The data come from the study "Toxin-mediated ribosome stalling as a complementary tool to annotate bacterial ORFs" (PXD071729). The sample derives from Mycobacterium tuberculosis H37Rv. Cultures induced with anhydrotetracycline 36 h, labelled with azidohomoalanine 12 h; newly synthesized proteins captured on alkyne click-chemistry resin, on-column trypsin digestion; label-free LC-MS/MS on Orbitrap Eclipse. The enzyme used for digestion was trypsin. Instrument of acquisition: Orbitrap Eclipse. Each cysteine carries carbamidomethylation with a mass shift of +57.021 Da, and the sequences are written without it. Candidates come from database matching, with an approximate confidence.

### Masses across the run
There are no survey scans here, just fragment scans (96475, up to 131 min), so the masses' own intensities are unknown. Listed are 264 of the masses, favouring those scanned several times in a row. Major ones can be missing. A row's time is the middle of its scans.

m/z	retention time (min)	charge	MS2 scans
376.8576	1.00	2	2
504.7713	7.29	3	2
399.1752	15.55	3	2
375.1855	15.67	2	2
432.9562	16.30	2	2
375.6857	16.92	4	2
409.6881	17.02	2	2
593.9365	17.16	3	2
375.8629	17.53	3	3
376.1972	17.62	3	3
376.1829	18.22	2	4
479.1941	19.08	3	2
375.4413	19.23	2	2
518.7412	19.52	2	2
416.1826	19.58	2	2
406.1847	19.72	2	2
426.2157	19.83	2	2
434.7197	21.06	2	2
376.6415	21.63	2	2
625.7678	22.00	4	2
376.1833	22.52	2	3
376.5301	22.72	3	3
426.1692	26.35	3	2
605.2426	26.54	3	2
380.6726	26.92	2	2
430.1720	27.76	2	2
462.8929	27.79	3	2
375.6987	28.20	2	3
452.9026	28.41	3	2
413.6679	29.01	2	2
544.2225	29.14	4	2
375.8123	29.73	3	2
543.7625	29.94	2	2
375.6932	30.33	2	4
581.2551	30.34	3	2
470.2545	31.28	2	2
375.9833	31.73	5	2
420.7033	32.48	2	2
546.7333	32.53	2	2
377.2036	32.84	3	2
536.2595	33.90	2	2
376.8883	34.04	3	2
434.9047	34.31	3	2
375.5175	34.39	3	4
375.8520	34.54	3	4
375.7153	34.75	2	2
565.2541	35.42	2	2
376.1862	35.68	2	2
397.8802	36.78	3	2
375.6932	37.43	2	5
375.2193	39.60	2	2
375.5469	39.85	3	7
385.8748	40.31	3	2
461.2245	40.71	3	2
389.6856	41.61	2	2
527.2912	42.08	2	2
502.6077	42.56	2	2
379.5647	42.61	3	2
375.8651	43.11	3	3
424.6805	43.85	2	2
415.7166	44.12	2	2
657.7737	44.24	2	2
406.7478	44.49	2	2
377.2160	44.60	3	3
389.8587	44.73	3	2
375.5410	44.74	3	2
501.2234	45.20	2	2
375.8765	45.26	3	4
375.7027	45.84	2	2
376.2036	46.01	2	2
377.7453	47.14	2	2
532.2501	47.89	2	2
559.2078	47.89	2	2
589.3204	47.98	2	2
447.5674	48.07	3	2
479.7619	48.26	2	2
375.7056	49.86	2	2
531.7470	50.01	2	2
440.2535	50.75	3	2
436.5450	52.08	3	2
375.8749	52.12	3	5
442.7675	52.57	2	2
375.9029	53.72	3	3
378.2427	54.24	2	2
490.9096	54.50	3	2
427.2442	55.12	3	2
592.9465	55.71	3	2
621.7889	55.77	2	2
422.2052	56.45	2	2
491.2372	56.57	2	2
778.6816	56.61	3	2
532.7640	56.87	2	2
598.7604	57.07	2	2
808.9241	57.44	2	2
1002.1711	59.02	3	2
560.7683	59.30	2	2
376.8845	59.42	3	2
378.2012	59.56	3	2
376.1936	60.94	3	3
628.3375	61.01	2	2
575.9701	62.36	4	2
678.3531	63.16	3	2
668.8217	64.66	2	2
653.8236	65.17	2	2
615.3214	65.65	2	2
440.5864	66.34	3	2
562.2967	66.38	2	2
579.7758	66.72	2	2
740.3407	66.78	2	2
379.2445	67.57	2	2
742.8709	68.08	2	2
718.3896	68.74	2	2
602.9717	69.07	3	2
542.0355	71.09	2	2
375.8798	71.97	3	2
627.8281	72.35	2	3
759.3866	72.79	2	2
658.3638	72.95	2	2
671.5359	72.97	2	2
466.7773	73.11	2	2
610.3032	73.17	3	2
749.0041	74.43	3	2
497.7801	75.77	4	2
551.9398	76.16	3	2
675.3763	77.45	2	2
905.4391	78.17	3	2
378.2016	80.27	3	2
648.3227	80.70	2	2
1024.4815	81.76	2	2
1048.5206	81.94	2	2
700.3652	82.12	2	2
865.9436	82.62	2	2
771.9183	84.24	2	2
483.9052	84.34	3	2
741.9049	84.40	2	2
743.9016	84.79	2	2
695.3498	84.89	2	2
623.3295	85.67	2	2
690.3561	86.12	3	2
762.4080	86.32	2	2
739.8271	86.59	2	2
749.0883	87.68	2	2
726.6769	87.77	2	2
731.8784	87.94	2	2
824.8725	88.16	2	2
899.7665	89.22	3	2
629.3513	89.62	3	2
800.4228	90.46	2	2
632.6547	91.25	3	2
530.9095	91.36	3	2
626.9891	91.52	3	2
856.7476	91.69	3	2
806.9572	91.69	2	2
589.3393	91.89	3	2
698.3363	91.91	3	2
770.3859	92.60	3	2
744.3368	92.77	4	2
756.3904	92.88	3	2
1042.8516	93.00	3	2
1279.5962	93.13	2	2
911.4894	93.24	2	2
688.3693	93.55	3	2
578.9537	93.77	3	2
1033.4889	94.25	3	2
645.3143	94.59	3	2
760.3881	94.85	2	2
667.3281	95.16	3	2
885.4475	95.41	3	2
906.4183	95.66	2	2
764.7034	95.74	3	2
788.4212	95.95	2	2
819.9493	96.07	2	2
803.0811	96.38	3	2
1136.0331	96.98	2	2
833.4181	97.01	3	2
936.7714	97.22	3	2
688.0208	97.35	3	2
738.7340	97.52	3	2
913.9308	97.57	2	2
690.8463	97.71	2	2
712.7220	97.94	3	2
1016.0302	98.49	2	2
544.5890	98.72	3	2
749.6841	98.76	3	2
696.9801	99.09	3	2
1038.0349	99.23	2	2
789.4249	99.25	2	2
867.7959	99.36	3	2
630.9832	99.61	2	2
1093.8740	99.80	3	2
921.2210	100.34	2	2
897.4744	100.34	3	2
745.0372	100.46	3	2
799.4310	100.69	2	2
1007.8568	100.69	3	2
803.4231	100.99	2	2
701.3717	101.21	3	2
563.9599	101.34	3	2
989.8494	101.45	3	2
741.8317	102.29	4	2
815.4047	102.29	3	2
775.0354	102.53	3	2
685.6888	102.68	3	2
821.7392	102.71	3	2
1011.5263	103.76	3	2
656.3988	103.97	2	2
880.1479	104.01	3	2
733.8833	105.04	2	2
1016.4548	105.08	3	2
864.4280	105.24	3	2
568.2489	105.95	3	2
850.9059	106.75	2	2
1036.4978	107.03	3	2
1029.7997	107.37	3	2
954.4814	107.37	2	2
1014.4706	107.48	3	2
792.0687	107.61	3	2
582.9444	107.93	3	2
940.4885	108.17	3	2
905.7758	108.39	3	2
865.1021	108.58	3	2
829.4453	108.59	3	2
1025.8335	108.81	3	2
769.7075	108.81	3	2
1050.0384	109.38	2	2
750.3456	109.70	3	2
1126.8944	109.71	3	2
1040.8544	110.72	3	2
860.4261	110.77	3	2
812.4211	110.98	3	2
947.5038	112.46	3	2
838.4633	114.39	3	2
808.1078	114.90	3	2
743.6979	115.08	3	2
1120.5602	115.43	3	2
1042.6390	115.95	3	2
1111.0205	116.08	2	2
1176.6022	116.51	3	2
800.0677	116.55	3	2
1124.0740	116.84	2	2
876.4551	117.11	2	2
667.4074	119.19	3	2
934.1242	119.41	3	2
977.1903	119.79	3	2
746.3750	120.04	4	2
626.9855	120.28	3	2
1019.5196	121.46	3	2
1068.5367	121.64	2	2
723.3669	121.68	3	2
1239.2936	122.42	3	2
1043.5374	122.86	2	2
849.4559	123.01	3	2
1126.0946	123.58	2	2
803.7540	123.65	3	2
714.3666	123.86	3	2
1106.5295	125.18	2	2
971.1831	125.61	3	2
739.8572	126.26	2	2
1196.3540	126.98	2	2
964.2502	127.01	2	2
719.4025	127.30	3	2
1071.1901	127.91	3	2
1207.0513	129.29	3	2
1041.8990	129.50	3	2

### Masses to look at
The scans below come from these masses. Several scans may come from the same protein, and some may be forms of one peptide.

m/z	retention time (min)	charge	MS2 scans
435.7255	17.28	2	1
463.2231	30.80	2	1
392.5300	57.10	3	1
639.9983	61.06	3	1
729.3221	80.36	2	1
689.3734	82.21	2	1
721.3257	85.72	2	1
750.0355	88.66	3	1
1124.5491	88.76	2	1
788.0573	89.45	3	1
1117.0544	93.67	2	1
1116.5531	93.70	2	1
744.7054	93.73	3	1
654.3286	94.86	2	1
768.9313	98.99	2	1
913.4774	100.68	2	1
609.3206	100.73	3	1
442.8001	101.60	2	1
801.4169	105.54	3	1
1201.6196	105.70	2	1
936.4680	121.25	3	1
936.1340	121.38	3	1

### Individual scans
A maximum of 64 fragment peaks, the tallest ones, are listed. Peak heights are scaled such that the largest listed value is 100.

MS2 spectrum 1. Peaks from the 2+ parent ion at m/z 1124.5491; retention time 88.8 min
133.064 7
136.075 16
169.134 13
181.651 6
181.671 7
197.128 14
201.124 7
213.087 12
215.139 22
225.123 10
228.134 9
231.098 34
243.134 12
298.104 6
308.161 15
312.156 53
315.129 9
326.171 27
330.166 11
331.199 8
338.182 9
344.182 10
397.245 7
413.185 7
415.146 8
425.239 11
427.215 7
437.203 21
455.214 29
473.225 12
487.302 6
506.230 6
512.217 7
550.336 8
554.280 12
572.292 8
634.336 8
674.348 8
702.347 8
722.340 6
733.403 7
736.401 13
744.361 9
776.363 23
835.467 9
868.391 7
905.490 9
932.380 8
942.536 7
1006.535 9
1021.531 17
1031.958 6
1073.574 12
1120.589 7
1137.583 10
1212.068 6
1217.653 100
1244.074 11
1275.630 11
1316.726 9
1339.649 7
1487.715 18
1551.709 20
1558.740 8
Proposed sequence: VVDQNM[Oxidation]NDVPVGEVGEIVYR
Reliability: 0.90
Peaks accounted for: 136.075 = Imm-Y, 312.156 = int. DVP, 338.182 = y2, 550.336 = y4, 736.401 = y6, 835.467 = y7, 932.380 = b8, 1021.531 = y9, 1120.589 = y10, 1217.653 = y11, 1316.726 = y12, 1551.709 = b15-H2O
Apparently also in the isolation window: ELTEVQGEPVDIGGYYAPDSDMTTAVM[Oxidation]RPSK (3+), giving 243.134 = b2, 331.199 = y3, 344.182 = b3, 473.225 = b4, 487.302 = y4, 572.292 = b5, 634.336 = y5, 733.403 = y6, 905.490 = y8, 1006.535 = y9, 1137.583 = y10

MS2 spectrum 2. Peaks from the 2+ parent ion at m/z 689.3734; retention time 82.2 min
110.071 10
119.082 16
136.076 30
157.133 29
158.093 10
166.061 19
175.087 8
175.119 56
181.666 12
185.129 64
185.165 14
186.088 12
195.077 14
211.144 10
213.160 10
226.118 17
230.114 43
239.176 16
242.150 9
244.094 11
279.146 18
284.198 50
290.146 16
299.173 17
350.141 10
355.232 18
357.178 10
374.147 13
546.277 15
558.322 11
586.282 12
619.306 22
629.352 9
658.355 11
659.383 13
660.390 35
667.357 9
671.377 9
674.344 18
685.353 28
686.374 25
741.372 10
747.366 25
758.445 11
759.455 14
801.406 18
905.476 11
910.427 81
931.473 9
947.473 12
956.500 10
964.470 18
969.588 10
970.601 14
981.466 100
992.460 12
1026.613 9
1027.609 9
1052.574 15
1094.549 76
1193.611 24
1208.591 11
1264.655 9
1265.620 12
Proposed sequence: IAVLAYQSLEDR
Reliability: 0.99
Peaks accounted for: 136.076 = Imm-Y, 157.133 = a2, 158.093 = y1-NH3, 175.119 = y1, 185.129 = b2, 185.165 = int. VL-CO, 213.160 = int. VL, 284.198 = b3, 290.146 = y2, 355.232 = int. AVLA, 619.306 = y5, 747.366 = y6, 910.427 = y7, 981.466 = y8, 1094.549 = y9, 1193.611 = y10, 1264.655 = y11

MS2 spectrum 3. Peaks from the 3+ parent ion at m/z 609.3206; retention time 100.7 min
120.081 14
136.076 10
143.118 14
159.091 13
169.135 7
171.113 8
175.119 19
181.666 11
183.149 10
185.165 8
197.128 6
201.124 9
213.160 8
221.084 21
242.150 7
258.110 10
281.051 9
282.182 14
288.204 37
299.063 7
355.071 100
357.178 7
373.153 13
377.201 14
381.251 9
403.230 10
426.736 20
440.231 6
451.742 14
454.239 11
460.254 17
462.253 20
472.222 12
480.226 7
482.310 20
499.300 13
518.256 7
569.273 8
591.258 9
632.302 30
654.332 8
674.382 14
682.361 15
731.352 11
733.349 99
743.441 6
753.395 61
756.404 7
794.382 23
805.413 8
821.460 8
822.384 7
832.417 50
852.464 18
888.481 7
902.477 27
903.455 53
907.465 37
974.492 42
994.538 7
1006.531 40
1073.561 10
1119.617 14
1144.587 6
Proposed sequence: WGEVPIAVAAVTNDDLR
Reliability: 0.99
Peaks accounted for: 143.118 = int. AV-CO, 159.091 = Imm-W, 169.135 = int. VP-CO, 171.113 = int. AV, 175.119 = y1, 197.128 = int. VP, 201.124 = int. VT, 242.150 = int. AVA, 282.182 = int. PIA, 288.204 = y2, 373.153 = b3, 381.251 = int. VPIA, 403.230 = y3, 472.222 = b4, 518.256 = y4, 569.273 = b5, 632.302 = y5, 682.361 = b6, 733.349 = y6, 753.395 = b7, 832.417 = y7, 852.464 = b8, 903.455 = y8, 974.492 = y9, 994.538 = b10, 1073.561 = y10

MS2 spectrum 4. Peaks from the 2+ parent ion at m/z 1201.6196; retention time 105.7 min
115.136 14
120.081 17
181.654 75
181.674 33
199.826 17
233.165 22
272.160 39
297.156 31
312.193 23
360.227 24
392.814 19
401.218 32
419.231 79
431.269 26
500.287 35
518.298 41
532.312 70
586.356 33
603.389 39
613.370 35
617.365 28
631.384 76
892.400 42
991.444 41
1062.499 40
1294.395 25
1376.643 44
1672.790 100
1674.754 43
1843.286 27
Proposed sequence: VTGIFLVPAQWQAVCTEQQAR
Reliability: 0.90
Peaks accounted for: 120.081 = Imm-F, 272.160 = int. TGI, 297.156 = int. PAQ, 360.227 = int. FLV, 419.231 = int. TGIF, 431.269 = int. GIFL, 500.287 = b5-H2O, 518.298 = b5, 603.389 = a6, 613.370 = b6-H2O, 631.384 = b6, 892.400 = y7, 1062.499 = y9, 1376.643 = y11, 1672.790 = y14

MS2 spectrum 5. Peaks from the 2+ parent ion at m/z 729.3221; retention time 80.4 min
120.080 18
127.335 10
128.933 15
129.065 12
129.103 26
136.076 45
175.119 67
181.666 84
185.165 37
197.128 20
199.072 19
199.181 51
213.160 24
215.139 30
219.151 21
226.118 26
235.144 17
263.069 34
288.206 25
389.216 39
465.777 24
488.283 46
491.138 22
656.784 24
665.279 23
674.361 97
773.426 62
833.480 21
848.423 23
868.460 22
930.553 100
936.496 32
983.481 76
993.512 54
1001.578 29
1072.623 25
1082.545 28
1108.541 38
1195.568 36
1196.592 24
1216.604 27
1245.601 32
Proposed sequence: M[Oxidation]DSDGYVWVVDR
Reliability: 0.99
Peaks accounted for: 136.076 = Imm-Y, 175.119 = y1, 199.072 = b2-CH4SO, 263.069 = b2, 389.216 = y3, 488.283 = y4, 674.361 = y5, 773.426 = y6, 936.496 = y7, 993.512 = y8, 1108.541 = y9, 1195.568 = y10

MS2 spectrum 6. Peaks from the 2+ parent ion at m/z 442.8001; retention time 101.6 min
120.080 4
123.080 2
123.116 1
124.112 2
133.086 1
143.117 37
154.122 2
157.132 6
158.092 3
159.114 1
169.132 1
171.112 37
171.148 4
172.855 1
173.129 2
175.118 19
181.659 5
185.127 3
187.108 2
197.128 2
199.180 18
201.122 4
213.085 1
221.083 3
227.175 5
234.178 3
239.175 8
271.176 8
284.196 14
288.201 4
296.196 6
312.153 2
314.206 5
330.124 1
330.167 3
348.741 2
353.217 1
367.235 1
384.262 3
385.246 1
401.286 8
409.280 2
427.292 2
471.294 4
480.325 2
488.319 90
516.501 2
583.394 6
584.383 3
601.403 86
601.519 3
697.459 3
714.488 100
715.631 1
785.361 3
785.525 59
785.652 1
Proposed sequence: VALLSLLR
Reliability: 0.99
Peaks accounted for: 143.117 = a2, 157.132 = int. AL-CO, 158.092 = y1-NH3, 171.112 = b2, 173.129 = int. LS-CO, 175.118 = y1, 185.127 = int. AL, 199.180 = int. LL-CO, 201.122 = int. LS, 227.175 = int. LL, 271.176 = y2-NH3, 284.196 = b3, 288.201 = y2, 296.196 = int. LLS-H2O, 314.206 = int. LLS, 348.741 = y6-H2O(2+), 384.262 = y3-NH3, 385.246 = int. ALLS, 401.286 = y3, 427.292 = int. LLSL, 471.294 = y4-NH3, 488.319 = y4, 583.394 = y5-H2O, 584.383 = y5-NH3, 601.403 = y5, 697.459 = y6-NH3, 714.488 = y6, 785.525 = y7

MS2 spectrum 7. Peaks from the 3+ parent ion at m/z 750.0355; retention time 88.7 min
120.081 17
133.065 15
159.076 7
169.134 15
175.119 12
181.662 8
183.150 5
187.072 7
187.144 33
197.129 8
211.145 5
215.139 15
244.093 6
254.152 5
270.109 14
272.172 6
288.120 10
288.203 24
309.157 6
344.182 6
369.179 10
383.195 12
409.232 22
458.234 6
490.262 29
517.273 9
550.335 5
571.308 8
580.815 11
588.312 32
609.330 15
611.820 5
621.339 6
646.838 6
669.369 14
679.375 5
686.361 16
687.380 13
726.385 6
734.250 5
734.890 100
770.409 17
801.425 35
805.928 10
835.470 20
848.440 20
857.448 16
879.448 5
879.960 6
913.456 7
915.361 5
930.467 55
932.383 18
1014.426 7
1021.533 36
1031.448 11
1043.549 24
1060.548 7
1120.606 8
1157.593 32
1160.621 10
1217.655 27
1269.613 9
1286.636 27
The same neutral mass as scan 1, at another charge and at about the same time. The peaks in common include scan 1's b8, y4, y7, y9, y10 and y11.
Proposed sequence: VVDQNM[Oxidation]NDVPVGEVGEIVYR
Reliability: 0.90
Peaks accounted for: 175.119 = y1, 409.232 = y7-H2O(2+), 550.335 = y4, 609.330 = y11(2+), 679.375 = y5, 835.470 = y7, 915.361 = b8-NH3, 932.383 = b8, 1014.426 = b9-NH3, 1021.533 = y9, 1031.448 = b9, 1120.606 = y10, 1217.655 = y11
Apparently also in the isolation window: TLENLENVANDIR (2+), giving 215.139 = b2, 288.203 = y2, 344.182 = b3, 517.273 = y4, 571.308 = b5, 588.312 = y5, 687.380 = y6, 801.425 = y7, 930.467 = y8, 1043.549 = y9, 1157.593 = y10, 1286.636 = y11

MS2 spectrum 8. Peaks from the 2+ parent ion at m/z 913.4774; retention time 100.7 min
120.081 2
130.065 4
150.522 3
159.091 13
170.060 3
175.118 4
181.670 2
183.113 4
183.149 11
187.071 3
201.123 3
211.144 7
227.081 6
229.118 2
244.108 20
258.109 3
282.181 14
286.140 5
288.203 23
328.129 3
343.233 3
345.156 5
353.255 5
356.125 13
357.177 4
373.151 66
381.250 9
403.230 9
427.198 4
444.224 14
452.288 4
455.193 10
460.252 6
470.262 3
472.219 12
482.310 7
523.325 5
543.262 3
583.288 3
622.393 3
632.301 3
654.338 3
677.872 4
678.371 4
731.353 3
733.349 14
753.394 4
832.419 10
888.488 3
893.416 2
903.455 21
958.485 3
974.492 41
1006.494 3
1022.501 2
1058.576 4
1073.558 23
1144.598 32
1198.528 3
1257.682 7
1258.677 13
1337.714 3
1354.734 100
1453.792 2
Same neutral mass as scan 3, in a different charge state and at about the same time. Shared peaks include scan 3's y2, y3, y5, y6, y7, y8, y9 and y10.
Proposed sequence: WGEVPIAVAAVTNDDLR
Reliability: 0.99
Peaks accounted for: 159.091 = Imm-W, 175.118 = y1, 183.113 = int. VT-H2O, 183.149 = int. PI-CO, 201.123 = int. VT, 211.144 = int. PI, 229.118 = int. EV, 244.108 = b2, 282.181 = int. PIA, 286.140 = int. GEV, 288.203 = y2, 345.156 = a3, 373.151 = b3, 381.250 = int. VPIA, 403.230 = y3, 444.224 = a4, 452.288 = int. PIAVA, 472.219 = b4, 523.325 = int. PIAVAA, 632.301 = y5, 677.872 = y13(2+), 678.371 = y13(2+) 13C, 733.349 = y6, 753.394 = b7, 832.419 = y7, 903.455 = y8, 974.492 = y9, 1073.558 = y10, 1144.598 = y11, 1257.682 = y12, 1337.714 = y13-NH3, 1354.734 = y13, 1453.792 = y14
Apparently also in the isolation window: DAAVLVAEGIDVTLPSTR (2+), giving 187.071 = b2, 258.109 = b3, 357.177 = b4, 460.252 = y4, 470.262 = b5

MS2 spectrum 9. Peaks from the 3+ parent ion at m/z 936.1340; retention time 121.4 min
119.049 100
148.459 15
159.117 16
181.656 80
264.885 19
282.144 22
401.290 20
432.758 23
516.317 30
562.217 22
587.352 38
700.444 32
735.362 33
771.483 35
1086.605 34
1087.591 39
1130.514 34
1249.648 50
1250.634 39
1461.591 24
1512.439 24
Proposed sequence: M[Oxidation]DPTTPLTAADIVNTYDEAALADILR
Reliability: 0.90
Peaks accounted for: 401.290 = y3, 516.317 = y4, 562.217 = b5, 587.352 = y5, 700.444 = y6, 771.483 = y7, 1086.605 = y10, 1130.514 = b11, 1249.648 = y11

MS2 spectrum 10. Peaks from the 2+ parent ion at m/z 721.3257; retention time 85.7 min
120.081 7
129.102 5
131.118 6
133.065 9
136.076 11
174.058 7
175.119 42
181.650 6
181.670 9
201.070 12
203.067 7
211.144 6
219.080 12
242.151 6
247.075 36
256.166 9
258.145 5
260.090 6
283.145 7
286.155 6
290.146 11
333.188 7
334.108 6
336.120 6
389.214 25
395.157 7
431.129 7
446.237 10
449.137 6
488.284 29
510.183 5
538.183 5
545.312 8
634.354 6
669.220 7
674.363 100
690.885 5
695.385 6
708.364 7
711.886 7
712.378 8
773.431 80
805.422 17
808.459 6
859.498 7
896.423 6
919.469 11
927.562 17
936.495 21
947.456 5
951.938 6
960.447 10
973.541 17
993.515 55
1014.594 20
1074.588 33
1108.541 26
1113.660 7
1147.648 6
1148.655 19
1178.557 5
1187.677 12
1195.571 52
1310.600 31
Against scan 5, this peptide measures about 15.99 Da lighter. Shared peaks include scan 5's y3, y4, y5, y6, y7, y8, y9 and y10. Shifted by that mass: that scan's b2 to 247.075.
Proposed sequence: MDSDGYVWVVDR
Reliability: 0.99
Peaks accounted for: 136.076 = Imm-Y, 175.119 = y1, 203.067 = int. DS, 219.080 = a2, 247.075 = b2, 260.090 = int. SDG, 286.155 = int. VW, 290.146 = y2, 334.108 = b3, 336.120 = int. DGY, 389.214 = y3, 449.137 = b4, 488.284 = y4, 669.220 = b6, 674.363 = y5, 773.431 = y6, 919.469 = y7-NH3, 936.495 = y7, 993.515 = y8, 1108.541 = y9, 1178.557 = y10-NH3, 1195.571 = y10, 1310.600 = y11
Apparently also in the isolation window: VGVLTNNSLLVSAR (2+), giving 256.166 = b3, 333.188 = y3, 859.498 = y8, 973.541 = y9, 1074.588 = y10, 1187.677 = y11

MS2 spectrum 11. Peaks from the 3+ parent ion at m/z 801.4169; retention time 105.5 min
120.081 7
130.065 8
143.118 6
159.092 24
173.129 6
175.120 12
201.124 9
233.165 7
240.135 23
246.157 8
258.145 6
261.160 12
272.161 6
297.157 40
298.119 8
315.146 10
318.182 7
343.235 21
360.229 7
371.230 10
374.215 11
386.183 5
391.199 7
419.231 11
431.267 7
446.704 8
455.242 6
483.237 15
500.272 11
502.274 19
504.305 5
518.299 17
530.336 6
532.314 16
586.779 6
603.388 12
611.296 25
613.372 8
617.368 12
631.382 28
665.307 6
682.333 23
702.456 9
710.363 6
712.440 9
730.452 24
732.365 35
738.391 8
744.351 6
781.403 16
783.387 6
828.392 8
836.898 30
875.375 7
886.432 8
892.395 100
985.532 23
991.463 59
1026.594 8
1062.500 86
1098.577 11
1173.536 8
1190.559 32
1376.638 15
Same neutral mass as scan 4, at another charge and at about the same time. Recurring here: scan 4's b5, b6, y7, y9 and y11.
Proposed sequence: VTGIFLVPAQWQAVCTEQQAR
Reliability: 0.99
Peaks accounted for: 120.081 = Imm-F, 159.092 = Imm-W, 173.129 = a2, 175.120 = y1, 201.124 = b2, 233.165 = int. IF-CO, 240.135 = b3-H2O, 246.157 = y2, 258.145 = b3, 261.160 = int. IF, 272.161 = int. TGI, 297.157 = int. PAQ, 315.146 = int. QW, 318.182 = int. GIF, 343.235 = a4, 360.229 = int. FLV, 371.230 = b4, 374.215 = y3, 386.183 = int. AQW, 419.231 = int. TGIF, 431.267 = int. GIFL, 446.704 = y7(2+), 483.237 = int. PAQW, 502.274 = y4, 518.299 = b5, 586.779 = y10-H2O(2+), 603.388 = a6, 611.296 = int. PAQWQ, 613.372 = b6-H2O, 631.382 = b6, 682.333 = int. PAQWQA, 702.456 = a7, 712.440 = b7-H2O, 730.452 = b7, 732.365 = y6, 828.392 = y14-NH3(2+), 836.898 = y14(2+), 875.375 = y7-NH3, 886.432 = y15(2+), 892.395 = y7, 991.463 = y8, 1026.594 = b10, 1062.500 = y9, 1173.536 = y10-NH3, 1190.559 = y10, 1376.638 = y11

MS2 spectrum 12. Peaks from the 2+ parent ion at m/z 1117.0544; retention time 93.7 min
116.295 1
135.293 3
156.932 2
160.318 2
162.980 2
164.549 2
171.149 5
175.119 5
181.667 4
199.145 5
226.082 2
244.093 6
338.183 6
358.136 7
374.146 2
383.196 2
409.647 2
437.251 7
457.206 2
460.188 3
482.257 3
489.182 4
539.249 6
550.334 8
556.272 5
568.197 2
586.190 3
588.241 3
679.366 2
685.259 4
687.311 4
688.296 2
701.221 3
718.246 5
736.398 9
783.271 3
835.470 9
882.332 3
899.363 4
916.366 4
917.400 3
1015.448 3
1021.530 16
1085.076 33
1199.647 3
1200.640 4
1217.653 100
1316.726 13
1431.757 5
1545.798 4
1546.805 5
Proposed sequence: VVDQNMNDVPVGEVGEIVYR via the M+1 peak
Reliability: 0.99
Peaks accounted for: 171.149 = a2, 175.119 = y1, 199.145 = b2, 244.093 = int. DQ, 338.183 = y2, 358.136 = int. DQN, 437.251 = y3, 457.206 = int. VDQN, 460.188 = int. MNDV, 482.257 = int. PVGEV, 539.249 = b5-NH3, 550.334 = y4, 556.272 = b5, 679.366 = y5, 687.311 = b6, 736.398 = y6, 835.470 = y7, 899.363 = b8-NH3, 916.366 = b8, 1015.448 = b9, 1021.530 = y9, 1199.647 = y11-H2O, 1200.640 = y11-NH3, 1217.653 = y11, 1316.726 = y12, 1431.757 = y13, 1545.798 = y14, 1546.805 = y14 13C

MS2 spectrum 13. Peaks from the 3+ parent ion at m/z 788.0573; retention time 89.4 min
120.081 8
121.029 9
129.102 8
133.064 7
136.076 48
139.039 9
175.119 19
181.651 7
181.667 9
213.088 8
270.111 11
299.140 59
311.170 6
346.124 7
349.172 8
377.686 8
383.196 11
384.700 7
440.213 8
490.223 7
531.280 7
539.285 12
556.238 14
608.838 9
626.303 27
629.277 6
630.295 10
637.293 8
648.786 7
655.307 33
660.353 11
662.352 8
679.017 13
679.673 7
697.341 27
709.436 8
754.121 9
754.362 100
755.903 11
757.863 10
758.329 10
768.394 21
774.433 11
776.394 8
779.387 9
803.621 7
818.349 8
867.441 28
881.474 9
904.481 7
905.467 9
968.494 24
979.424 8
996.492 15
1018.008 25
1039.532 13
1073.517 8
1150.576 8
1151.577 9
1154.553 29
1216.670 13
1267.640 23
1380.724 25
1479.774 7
Proposed sequence: YYPDGSQAVLLDATIGAGGHAER via the M+1 peak
Reliability: 0.99
Peaks accounted for: 136.076 = Imm-Y, 175.119 = y1, 213.088 = int. PD, 270.111 = int. PDG, 299.140 = a2, 349.172 = y7(2+), 377.686 = y8(2+), 556.238 = int. PDGSQA, 626.303 = y6, 679.017 = y21(3+), 697.341 = y7, 754.362 = y8, 867.441 = y9, 968.494 = y10, 1018.008 = y21(2+), 1039.532 = y11, 1154.553 = y12, 1267.640 = y13, 1380.724 = y14

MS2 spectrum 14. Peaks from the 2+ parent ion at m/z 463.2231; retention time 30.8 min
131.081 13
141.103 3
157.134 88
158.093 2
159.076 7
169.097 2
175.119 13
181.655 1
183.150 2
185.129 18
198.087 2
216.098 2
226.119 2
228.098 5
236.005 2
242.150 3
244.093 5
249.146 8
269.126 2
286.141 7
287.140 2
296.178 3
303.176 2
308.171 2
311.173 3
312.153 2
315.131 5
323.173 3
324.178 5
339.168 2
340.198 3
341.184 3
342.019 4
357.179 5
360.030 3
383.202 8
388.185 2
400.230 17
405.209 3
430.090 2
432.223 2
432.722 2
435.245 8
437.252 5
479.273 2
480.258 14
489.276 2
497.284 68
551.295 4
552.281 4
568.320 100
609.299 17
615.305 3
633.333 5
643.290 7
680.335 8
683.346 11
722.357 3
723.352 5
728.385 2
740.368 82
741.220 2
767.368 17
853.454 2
Proposed sequence: SASAGFTER
Reliability: 0.90
Peaks accounted for: 131.081 = a2, 158.093 = y1-NH3, 159.076 = b2, 175.119 = y1, 228.098 = b3-H2O, 388.185 = y3-NH3, 405.209 = y3, 552.281 = y4, 609.299 = y5, 680.335 = y6, 767.368 = y7
Apparently also in the isolation window: ALGDAPPQR (2+), giving 185.129 = b2, 242.150 = b3, 303.176 = y2, 357.179 = b4, 400.230 = y3, 497.284 = y4, 568.320 = y5, 683.346 = y6, 740.368 = y7, 853.454 = y8

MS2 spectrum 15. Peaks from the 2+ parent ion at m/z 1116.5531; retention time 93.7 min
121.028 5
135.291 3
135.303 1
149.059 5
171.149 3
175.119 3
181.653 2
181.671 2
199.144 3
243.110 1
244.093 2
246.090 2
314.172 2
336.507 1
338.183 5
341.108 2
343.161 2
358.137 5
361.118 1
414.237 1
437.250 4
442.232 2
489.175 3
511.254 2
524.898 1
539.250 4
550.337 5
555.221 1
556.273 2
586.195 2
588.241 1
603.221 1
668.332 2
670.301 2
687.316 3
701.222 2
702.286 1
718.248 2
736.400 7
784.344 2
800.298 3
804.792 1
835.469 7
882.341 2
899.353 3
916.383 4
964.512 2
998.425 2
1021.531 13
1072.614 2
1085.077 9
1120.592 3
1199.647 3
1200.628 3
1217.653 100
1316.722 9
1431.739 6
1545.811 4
Relative to scan 1, this peptide measures about 15.99 Da lighter. The peaks in common include that scan's y2, y4, y6, y7, y9, y10, y11 and y12. Moved by the same mass: scan 1's b8 to 916.383.
Proposed sequence: VVDQNMNDVPVGEVGEIVYR
Reliability: 0.99
Peaks accounted for: 171.149 = a2, 175.119 = y1, 199.144 = b2, 243.110 = int. QN, 244.093 = int. DQ, 246.090 = int. NM, 314.172 = b3, 338.183 = y2, 343.161 = int. VDQ, 358.137 = int. DQN, 361.118 = int. MND, 414.237 = a4, 437.250 = y3, 442.232 = b4, 489.175 = int. DQNM, 539.250 = b5-NH3, 550.337 = y4, 556.273 = b5, 687.316 = b6, 736.400 = y6, 835.469 = y7, 899.353 = b8-NH3, 916.383 = b8, 964.512 = y8, 998.425 = b9-NH3, 1021.531 = y9, 1120.592 = y10, 1199.647 = y11-H2O, 1200.628 = y11-NH3, 1217.653 = y11, 1316.722 = y12, 1431.739 = y13

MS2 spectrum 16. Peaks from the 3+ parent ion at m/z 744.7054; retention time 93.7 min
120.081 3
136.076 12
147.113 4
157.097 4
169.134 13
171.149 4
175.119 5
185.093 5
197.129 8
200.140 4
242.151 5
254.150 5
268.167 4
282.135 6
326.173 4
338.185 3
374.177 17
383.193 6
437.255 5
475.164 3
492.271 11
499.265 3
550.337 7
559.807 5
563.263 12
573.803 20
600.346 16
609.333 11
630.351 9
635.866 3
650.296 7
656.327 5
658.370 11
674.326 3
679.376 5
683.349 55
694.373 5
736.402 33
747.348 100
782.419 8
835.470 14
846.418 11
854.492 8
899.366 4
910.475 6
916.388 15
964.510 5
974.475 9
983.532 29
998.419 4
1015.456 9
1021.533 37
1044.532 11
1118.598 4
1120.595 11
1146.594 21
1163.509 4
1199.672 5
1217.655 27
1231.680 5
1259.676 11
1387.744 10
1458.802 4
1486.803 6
The same neutral mass as scan 15, in a different charge state and at about the same time. The peaks in common include that scan's y3, y4, y6, y7, y8, y9, y10 and y11.
Proposed sequence: VVDQNMNDVPVGEVGEIVYR
Reliability: 0.99
Peaks accounted for: 136.076 = Imm-Y, 171.149 = a2, 175.119 = y1, 254.150 = int. PVG, 338.185 = y2, 383.193 = int. PVGE, 437.255 = y3, 475.164 = int. NMND, 550.337 = y4, 609.333 = y11(2+), 679.376 = y5, 736.402 = y6, 835.470 = y7, 899.366 = b8-NH3, 916.388 = b8, 964.510 = y8, 998.419 = b9-NH3, 1015.456 = b9, 1021.533 = y9, 1120.595 = y10, 1217.655 = y11
Apparently also in the isolation window: FSRPGLPVEYLQVPSPSM[Oxidation]GR (3+), giving 563.263 = y5, 650.296 = y6, 658.370 = b6, 747.348 = y7, 846.418 = y8, 854.492 = b8, 974.475 = y9, 983.532 = b9, 1146.594 = b10, 1259.676 = b11, 1387.744 = b12, 1486.803 = b13

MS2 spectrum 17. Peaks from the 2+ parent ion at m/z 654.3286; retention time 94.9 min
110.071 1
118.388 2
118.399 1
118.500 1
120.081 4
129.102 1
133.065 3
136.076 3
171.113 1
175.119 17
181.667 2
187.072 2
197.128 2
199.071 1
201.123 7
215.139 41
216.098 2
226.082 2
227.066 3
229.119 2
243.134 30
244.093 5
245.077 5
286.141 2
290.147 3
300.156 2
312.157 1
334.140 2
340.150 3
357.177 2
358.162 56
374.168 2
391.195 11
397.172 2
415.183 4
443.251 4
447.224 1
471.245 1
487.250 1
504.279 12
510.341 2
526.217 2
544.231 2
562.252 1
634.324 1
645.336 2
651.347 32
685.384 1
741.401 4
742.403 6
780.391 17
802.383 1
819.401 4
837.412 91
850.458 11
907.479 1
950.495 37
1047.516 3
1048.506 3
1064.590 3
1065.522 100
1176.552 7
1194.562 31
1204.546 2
Proposed sequence: IEDLGEFLTDR
Reliability: 0.99
Peaks accounted for: 120.081 = Imm-F, 171.113 = int. LG, 175.119 = y1, 187.072 = int. GE, 201.123 = int. DL-CO, 215.139 = a2, 227.066 = int. ED-H2O, 229.119 = int. DL, 243.134 = b2, 245.077 = int. ED, 286.141 = int. DLG, 290.147 = y2, 300.156 = int. LGE, 334.140 = int. GEF, 340.150 = b3-H2O, 358.162 = b3, 374.168 = y3-NH3, 391.195 = y3, 415.183 = int. EDLG, 443.251 = a4, 447.224 = int. LGEF, 471.245 = b4, 487.250 = y4-NH3, 504.279 = y4, 634.324 = y5-NH3, 651.347 = y5, 780.391 = y6, 819.401 = y7-H2O, 837.412 = y7, 950.495 = y8, 1047.516 = y9-H2O, 1048.506 = y9-NH3, 1065.522 = y9, 1176.552 = y10-H2O, 1194.562 = y10

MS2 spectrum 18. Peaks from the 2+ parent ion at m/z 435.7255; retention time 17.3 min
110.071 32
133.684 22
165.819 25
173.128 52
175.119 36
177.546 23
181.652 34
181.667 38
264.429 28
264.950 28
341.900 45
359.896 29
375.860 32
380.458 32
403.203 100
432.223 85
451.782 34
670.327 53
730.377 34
Proposed sequence: SLTHGAER
Reliability: 0.70
Peaks accounted for: 110.071 = Imm-H, 173.128 = a2, 175.119 = y1, 432.223 = y4, 670.327 = y6

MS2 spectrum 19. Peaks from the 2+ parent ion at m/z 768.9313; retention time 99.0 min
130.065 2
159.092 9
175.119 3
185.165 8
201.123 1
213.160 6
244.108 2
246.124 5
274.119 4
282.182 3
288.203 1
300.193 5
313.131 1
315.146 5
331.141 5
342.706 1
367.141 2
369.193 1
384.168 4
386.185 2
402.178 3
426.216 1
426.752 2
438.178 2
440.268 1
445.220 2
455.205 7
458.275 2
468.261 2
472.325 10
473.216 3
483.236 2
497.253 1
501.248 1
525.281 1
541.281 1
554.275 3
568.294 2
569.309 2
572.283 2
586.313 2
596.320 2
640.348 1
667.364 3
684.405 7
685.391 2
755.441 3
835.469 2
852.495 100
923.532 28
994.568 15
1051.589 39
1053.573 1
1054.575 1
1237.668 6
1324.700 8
Proposed sequence: VLSWGAAPAPDALLR
Reliability: 0.99
Peaks accounted for: 159.092 = Imm-W, 175.119 = y1, 185.165 = a2, 201.123 = int. LS, 213.160 = b2, 244.108 = int. WG, 246.124 = int. SW-CO, 274.119 = int. SW, 282.182 = b3-H2O, 288.203 = y2, 300.193 = b3, 313.131 = int. SWG-H2O, 315.146 = int. WGA, 331.141 = int. SWG, 386.185 = int. WGAA, 402.178 = int. SWGA, 426.752 = y8(2+), 468.261 = b4-H2O, 472.325 = y4, 525.281 = b5-H2O, 596.320 = b6-H2O, 684.405 = y6, 755.441 = y7, 835.469 = y8-NH3, 852.495 = y8, 923.532 = y9, 994.568 = y10, 1051.589 = y11, 1237.668 = y12, 1324.700 = y13

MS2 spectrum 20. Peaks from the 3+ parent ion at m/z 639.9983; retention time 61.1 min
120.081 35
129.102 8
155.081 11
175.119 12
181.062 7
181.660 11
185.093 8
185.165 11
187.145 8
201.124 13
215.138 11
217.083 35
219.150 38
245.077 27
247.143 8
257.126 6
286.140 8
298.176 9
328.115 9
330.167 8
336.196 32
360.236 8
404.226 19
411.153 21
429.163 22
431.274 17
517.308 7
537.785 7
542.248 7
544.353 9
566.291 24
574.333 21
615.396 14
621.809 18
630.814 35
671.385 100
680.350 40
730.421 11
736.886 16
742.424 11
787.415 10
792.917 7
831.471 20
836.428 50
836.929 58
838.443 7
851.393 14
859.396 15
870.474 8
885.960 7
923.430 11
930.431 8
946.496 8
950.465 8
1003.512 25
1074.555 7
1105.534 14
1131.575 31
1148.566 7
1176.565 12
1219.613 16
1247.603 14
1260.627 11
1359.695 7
Proposed sequence: FVSSDRDLGAGAAPGIAASR
Reliability: 0.99
Peaks accounted for: 120.081 = Imm-F, 175.119 = y1, 219.150 = a2, 247.143 = b2, 257.126 = int. GAGA, 286.140 = int. DLG, 336.196 = y7(2+), 404.226 = y4, 517.308 = y5, 574.333 = y6, 671.385 = y7, 742.424 = y8, 792.917 = y17(2+), 836.428 = y18(2+), 836.929 = y18(2+) 13C, 870.474 = y10, 885.960 = y19(2+), 1105.534 = b11, 1148.566 = a12, 1176.565 = b12, 1219.613 = a13, 1247.603 = b13

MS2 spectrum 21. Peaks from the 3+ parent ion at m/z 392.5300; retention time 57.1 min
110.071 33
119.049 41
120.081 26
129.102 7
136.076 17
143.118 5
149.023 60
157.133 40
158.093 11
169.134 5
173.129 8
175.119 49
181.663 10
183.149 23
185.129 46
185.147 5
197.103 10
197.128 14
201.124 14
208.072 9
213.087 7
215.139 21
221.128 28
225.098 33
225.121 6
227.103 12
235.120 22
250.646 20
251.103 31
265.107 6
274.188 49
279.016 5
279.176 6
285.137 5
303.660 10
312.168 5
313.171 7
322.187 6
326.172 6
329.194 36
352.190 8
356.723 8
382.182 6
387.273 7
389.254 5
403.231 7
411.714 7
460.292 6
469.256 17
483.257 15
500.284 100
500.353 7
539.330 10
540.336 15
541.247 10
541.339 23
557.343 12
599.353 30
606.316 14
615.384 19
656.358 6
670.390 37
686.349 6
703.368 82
Proposed sequence: TFSHPHFFR
Reliability: 0.99
Peaks accounted for: 110.071 = Imm-H, 120.081 = Imm-F, 158.093 = y1-NH3, 175.119 = y1, 221.128 = a2, 303.660 = y4(2+), 322.187 = y2, 352.190 = y5(2+), 469.256 = y3, 606.316 = y4, 686.349 = y5-NH3, 703.368 = y5

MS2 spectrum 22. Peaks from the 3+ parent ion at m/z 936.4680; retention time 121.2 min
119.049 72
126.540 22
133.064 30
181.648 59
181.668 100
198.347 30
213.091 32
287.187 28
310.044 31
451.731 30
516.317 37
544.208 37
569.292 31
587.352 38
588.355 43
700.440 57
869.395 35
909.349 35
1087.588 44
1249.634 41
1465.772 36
Proposed sequence: M[Oxidation]DPTTPLTAADIVNTYDEAALADILR via the M+1 peak
Reliability: 0.60
Peaks accounted for: 516.317 = y4, 544.208 = b5-H2O, 569.292 = int. PLTAAD, 587.352 = y5, 588.355 = y5 13C, 700.440 = y6, 1249.634 = y11

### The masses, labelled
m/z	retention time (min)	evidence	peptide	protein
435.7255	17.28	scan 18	SLTHGAER (uncertain)	rsmH, if the peptide is right
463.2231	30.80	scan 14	SASAGFTER	fadD5
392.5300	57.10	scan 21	TFSHPHFFR	Conserved protein (I6YF16)
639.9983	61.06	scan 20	FVSSDRDLGAGAAPGIAASR	rsmH
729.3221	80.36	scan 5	M[Oxidation]DSDGYVWVVDR	fadD5
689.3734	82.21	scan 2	IAVLAYQSLEDR	rsmH
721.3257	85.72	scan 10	MDSDGYVWVVDR	fadD5
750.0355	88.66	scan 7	VVDQNM[Oxidation]NDVPVGEVGEIVYR	fadD5
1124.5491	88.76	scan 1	VVDQNM[Oxidation]NDVPVGEVGEIVYR	fadD5
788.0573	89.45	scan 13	YYPDGSQAVLLDATIGAGGHAER via the M+1 peak	rsmH
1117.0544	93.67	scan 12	VVDQNMNDVPVGEVGEIVYR via the M+1 peak	fadD5
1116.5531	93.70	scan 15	VVDQNMNDVPVGEVGEIVYR	fadD5
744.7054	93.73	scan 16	VVDQNMNDVPVGEVGEIVYR	fadD5
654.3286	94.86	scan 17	IEDLGEFLTDR	fadD5
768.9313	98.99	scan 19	VLSWGAAPAPDALLR	fadD5
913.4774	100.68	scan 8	WGEVPIAVAAVTNDDLR	fadD5
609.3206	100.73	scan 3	WGEVPIAVAAVTNDDLR	fadD5
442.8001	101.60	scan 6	VALLSLLR	Conserved protein (I6YF16)
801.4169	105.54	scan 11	VTGIFLVPAQWQAVCTEQQAR	fadD5
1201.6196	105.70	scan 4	VTGIFLVPAQWQAVCTEQQAR	fadD5
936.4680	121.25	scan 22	M[Oxidation]DPTTPLTAADIVNTYDEAALADILR via the M+1 peak (uncertain)	rsmH, if the peptide is right
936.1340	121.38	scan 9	M[Oxidation]DPTTPLTAADIVNTYDEAALADILR	rsmH

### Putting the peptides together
- Scans 1, 3, 4, 5, 7, 8, 10, 11, 12, 14, 15, 16, 17 and 19: 7 peptides of Probable fatty-acid-CoA ligase FadD5 (Fatty-acid-CoA synthetase) (Fatty-acid-CoA synthase) (fadD5, O07411). These scans cover residues 275-295, 303-317, 367-386, 418-429, 469-496 and 539-547 of its 554 residues.
- Scans 2, 9, 13 and 20: 4 peptides of Ribosomal RNA small subunit methyltransferase H (rsmH, P9WJP1). These scans cover residues 22-41, 84-106, 198-223 and 308-319 of its 396 residues. Scans 18 and 22 may belong here too.
- Scans 6 and 21: 2 peptides of Conserved protein (Rv3046c, I6YF16). These scans cover residues 4-12 and 32-39 of its 124 residues.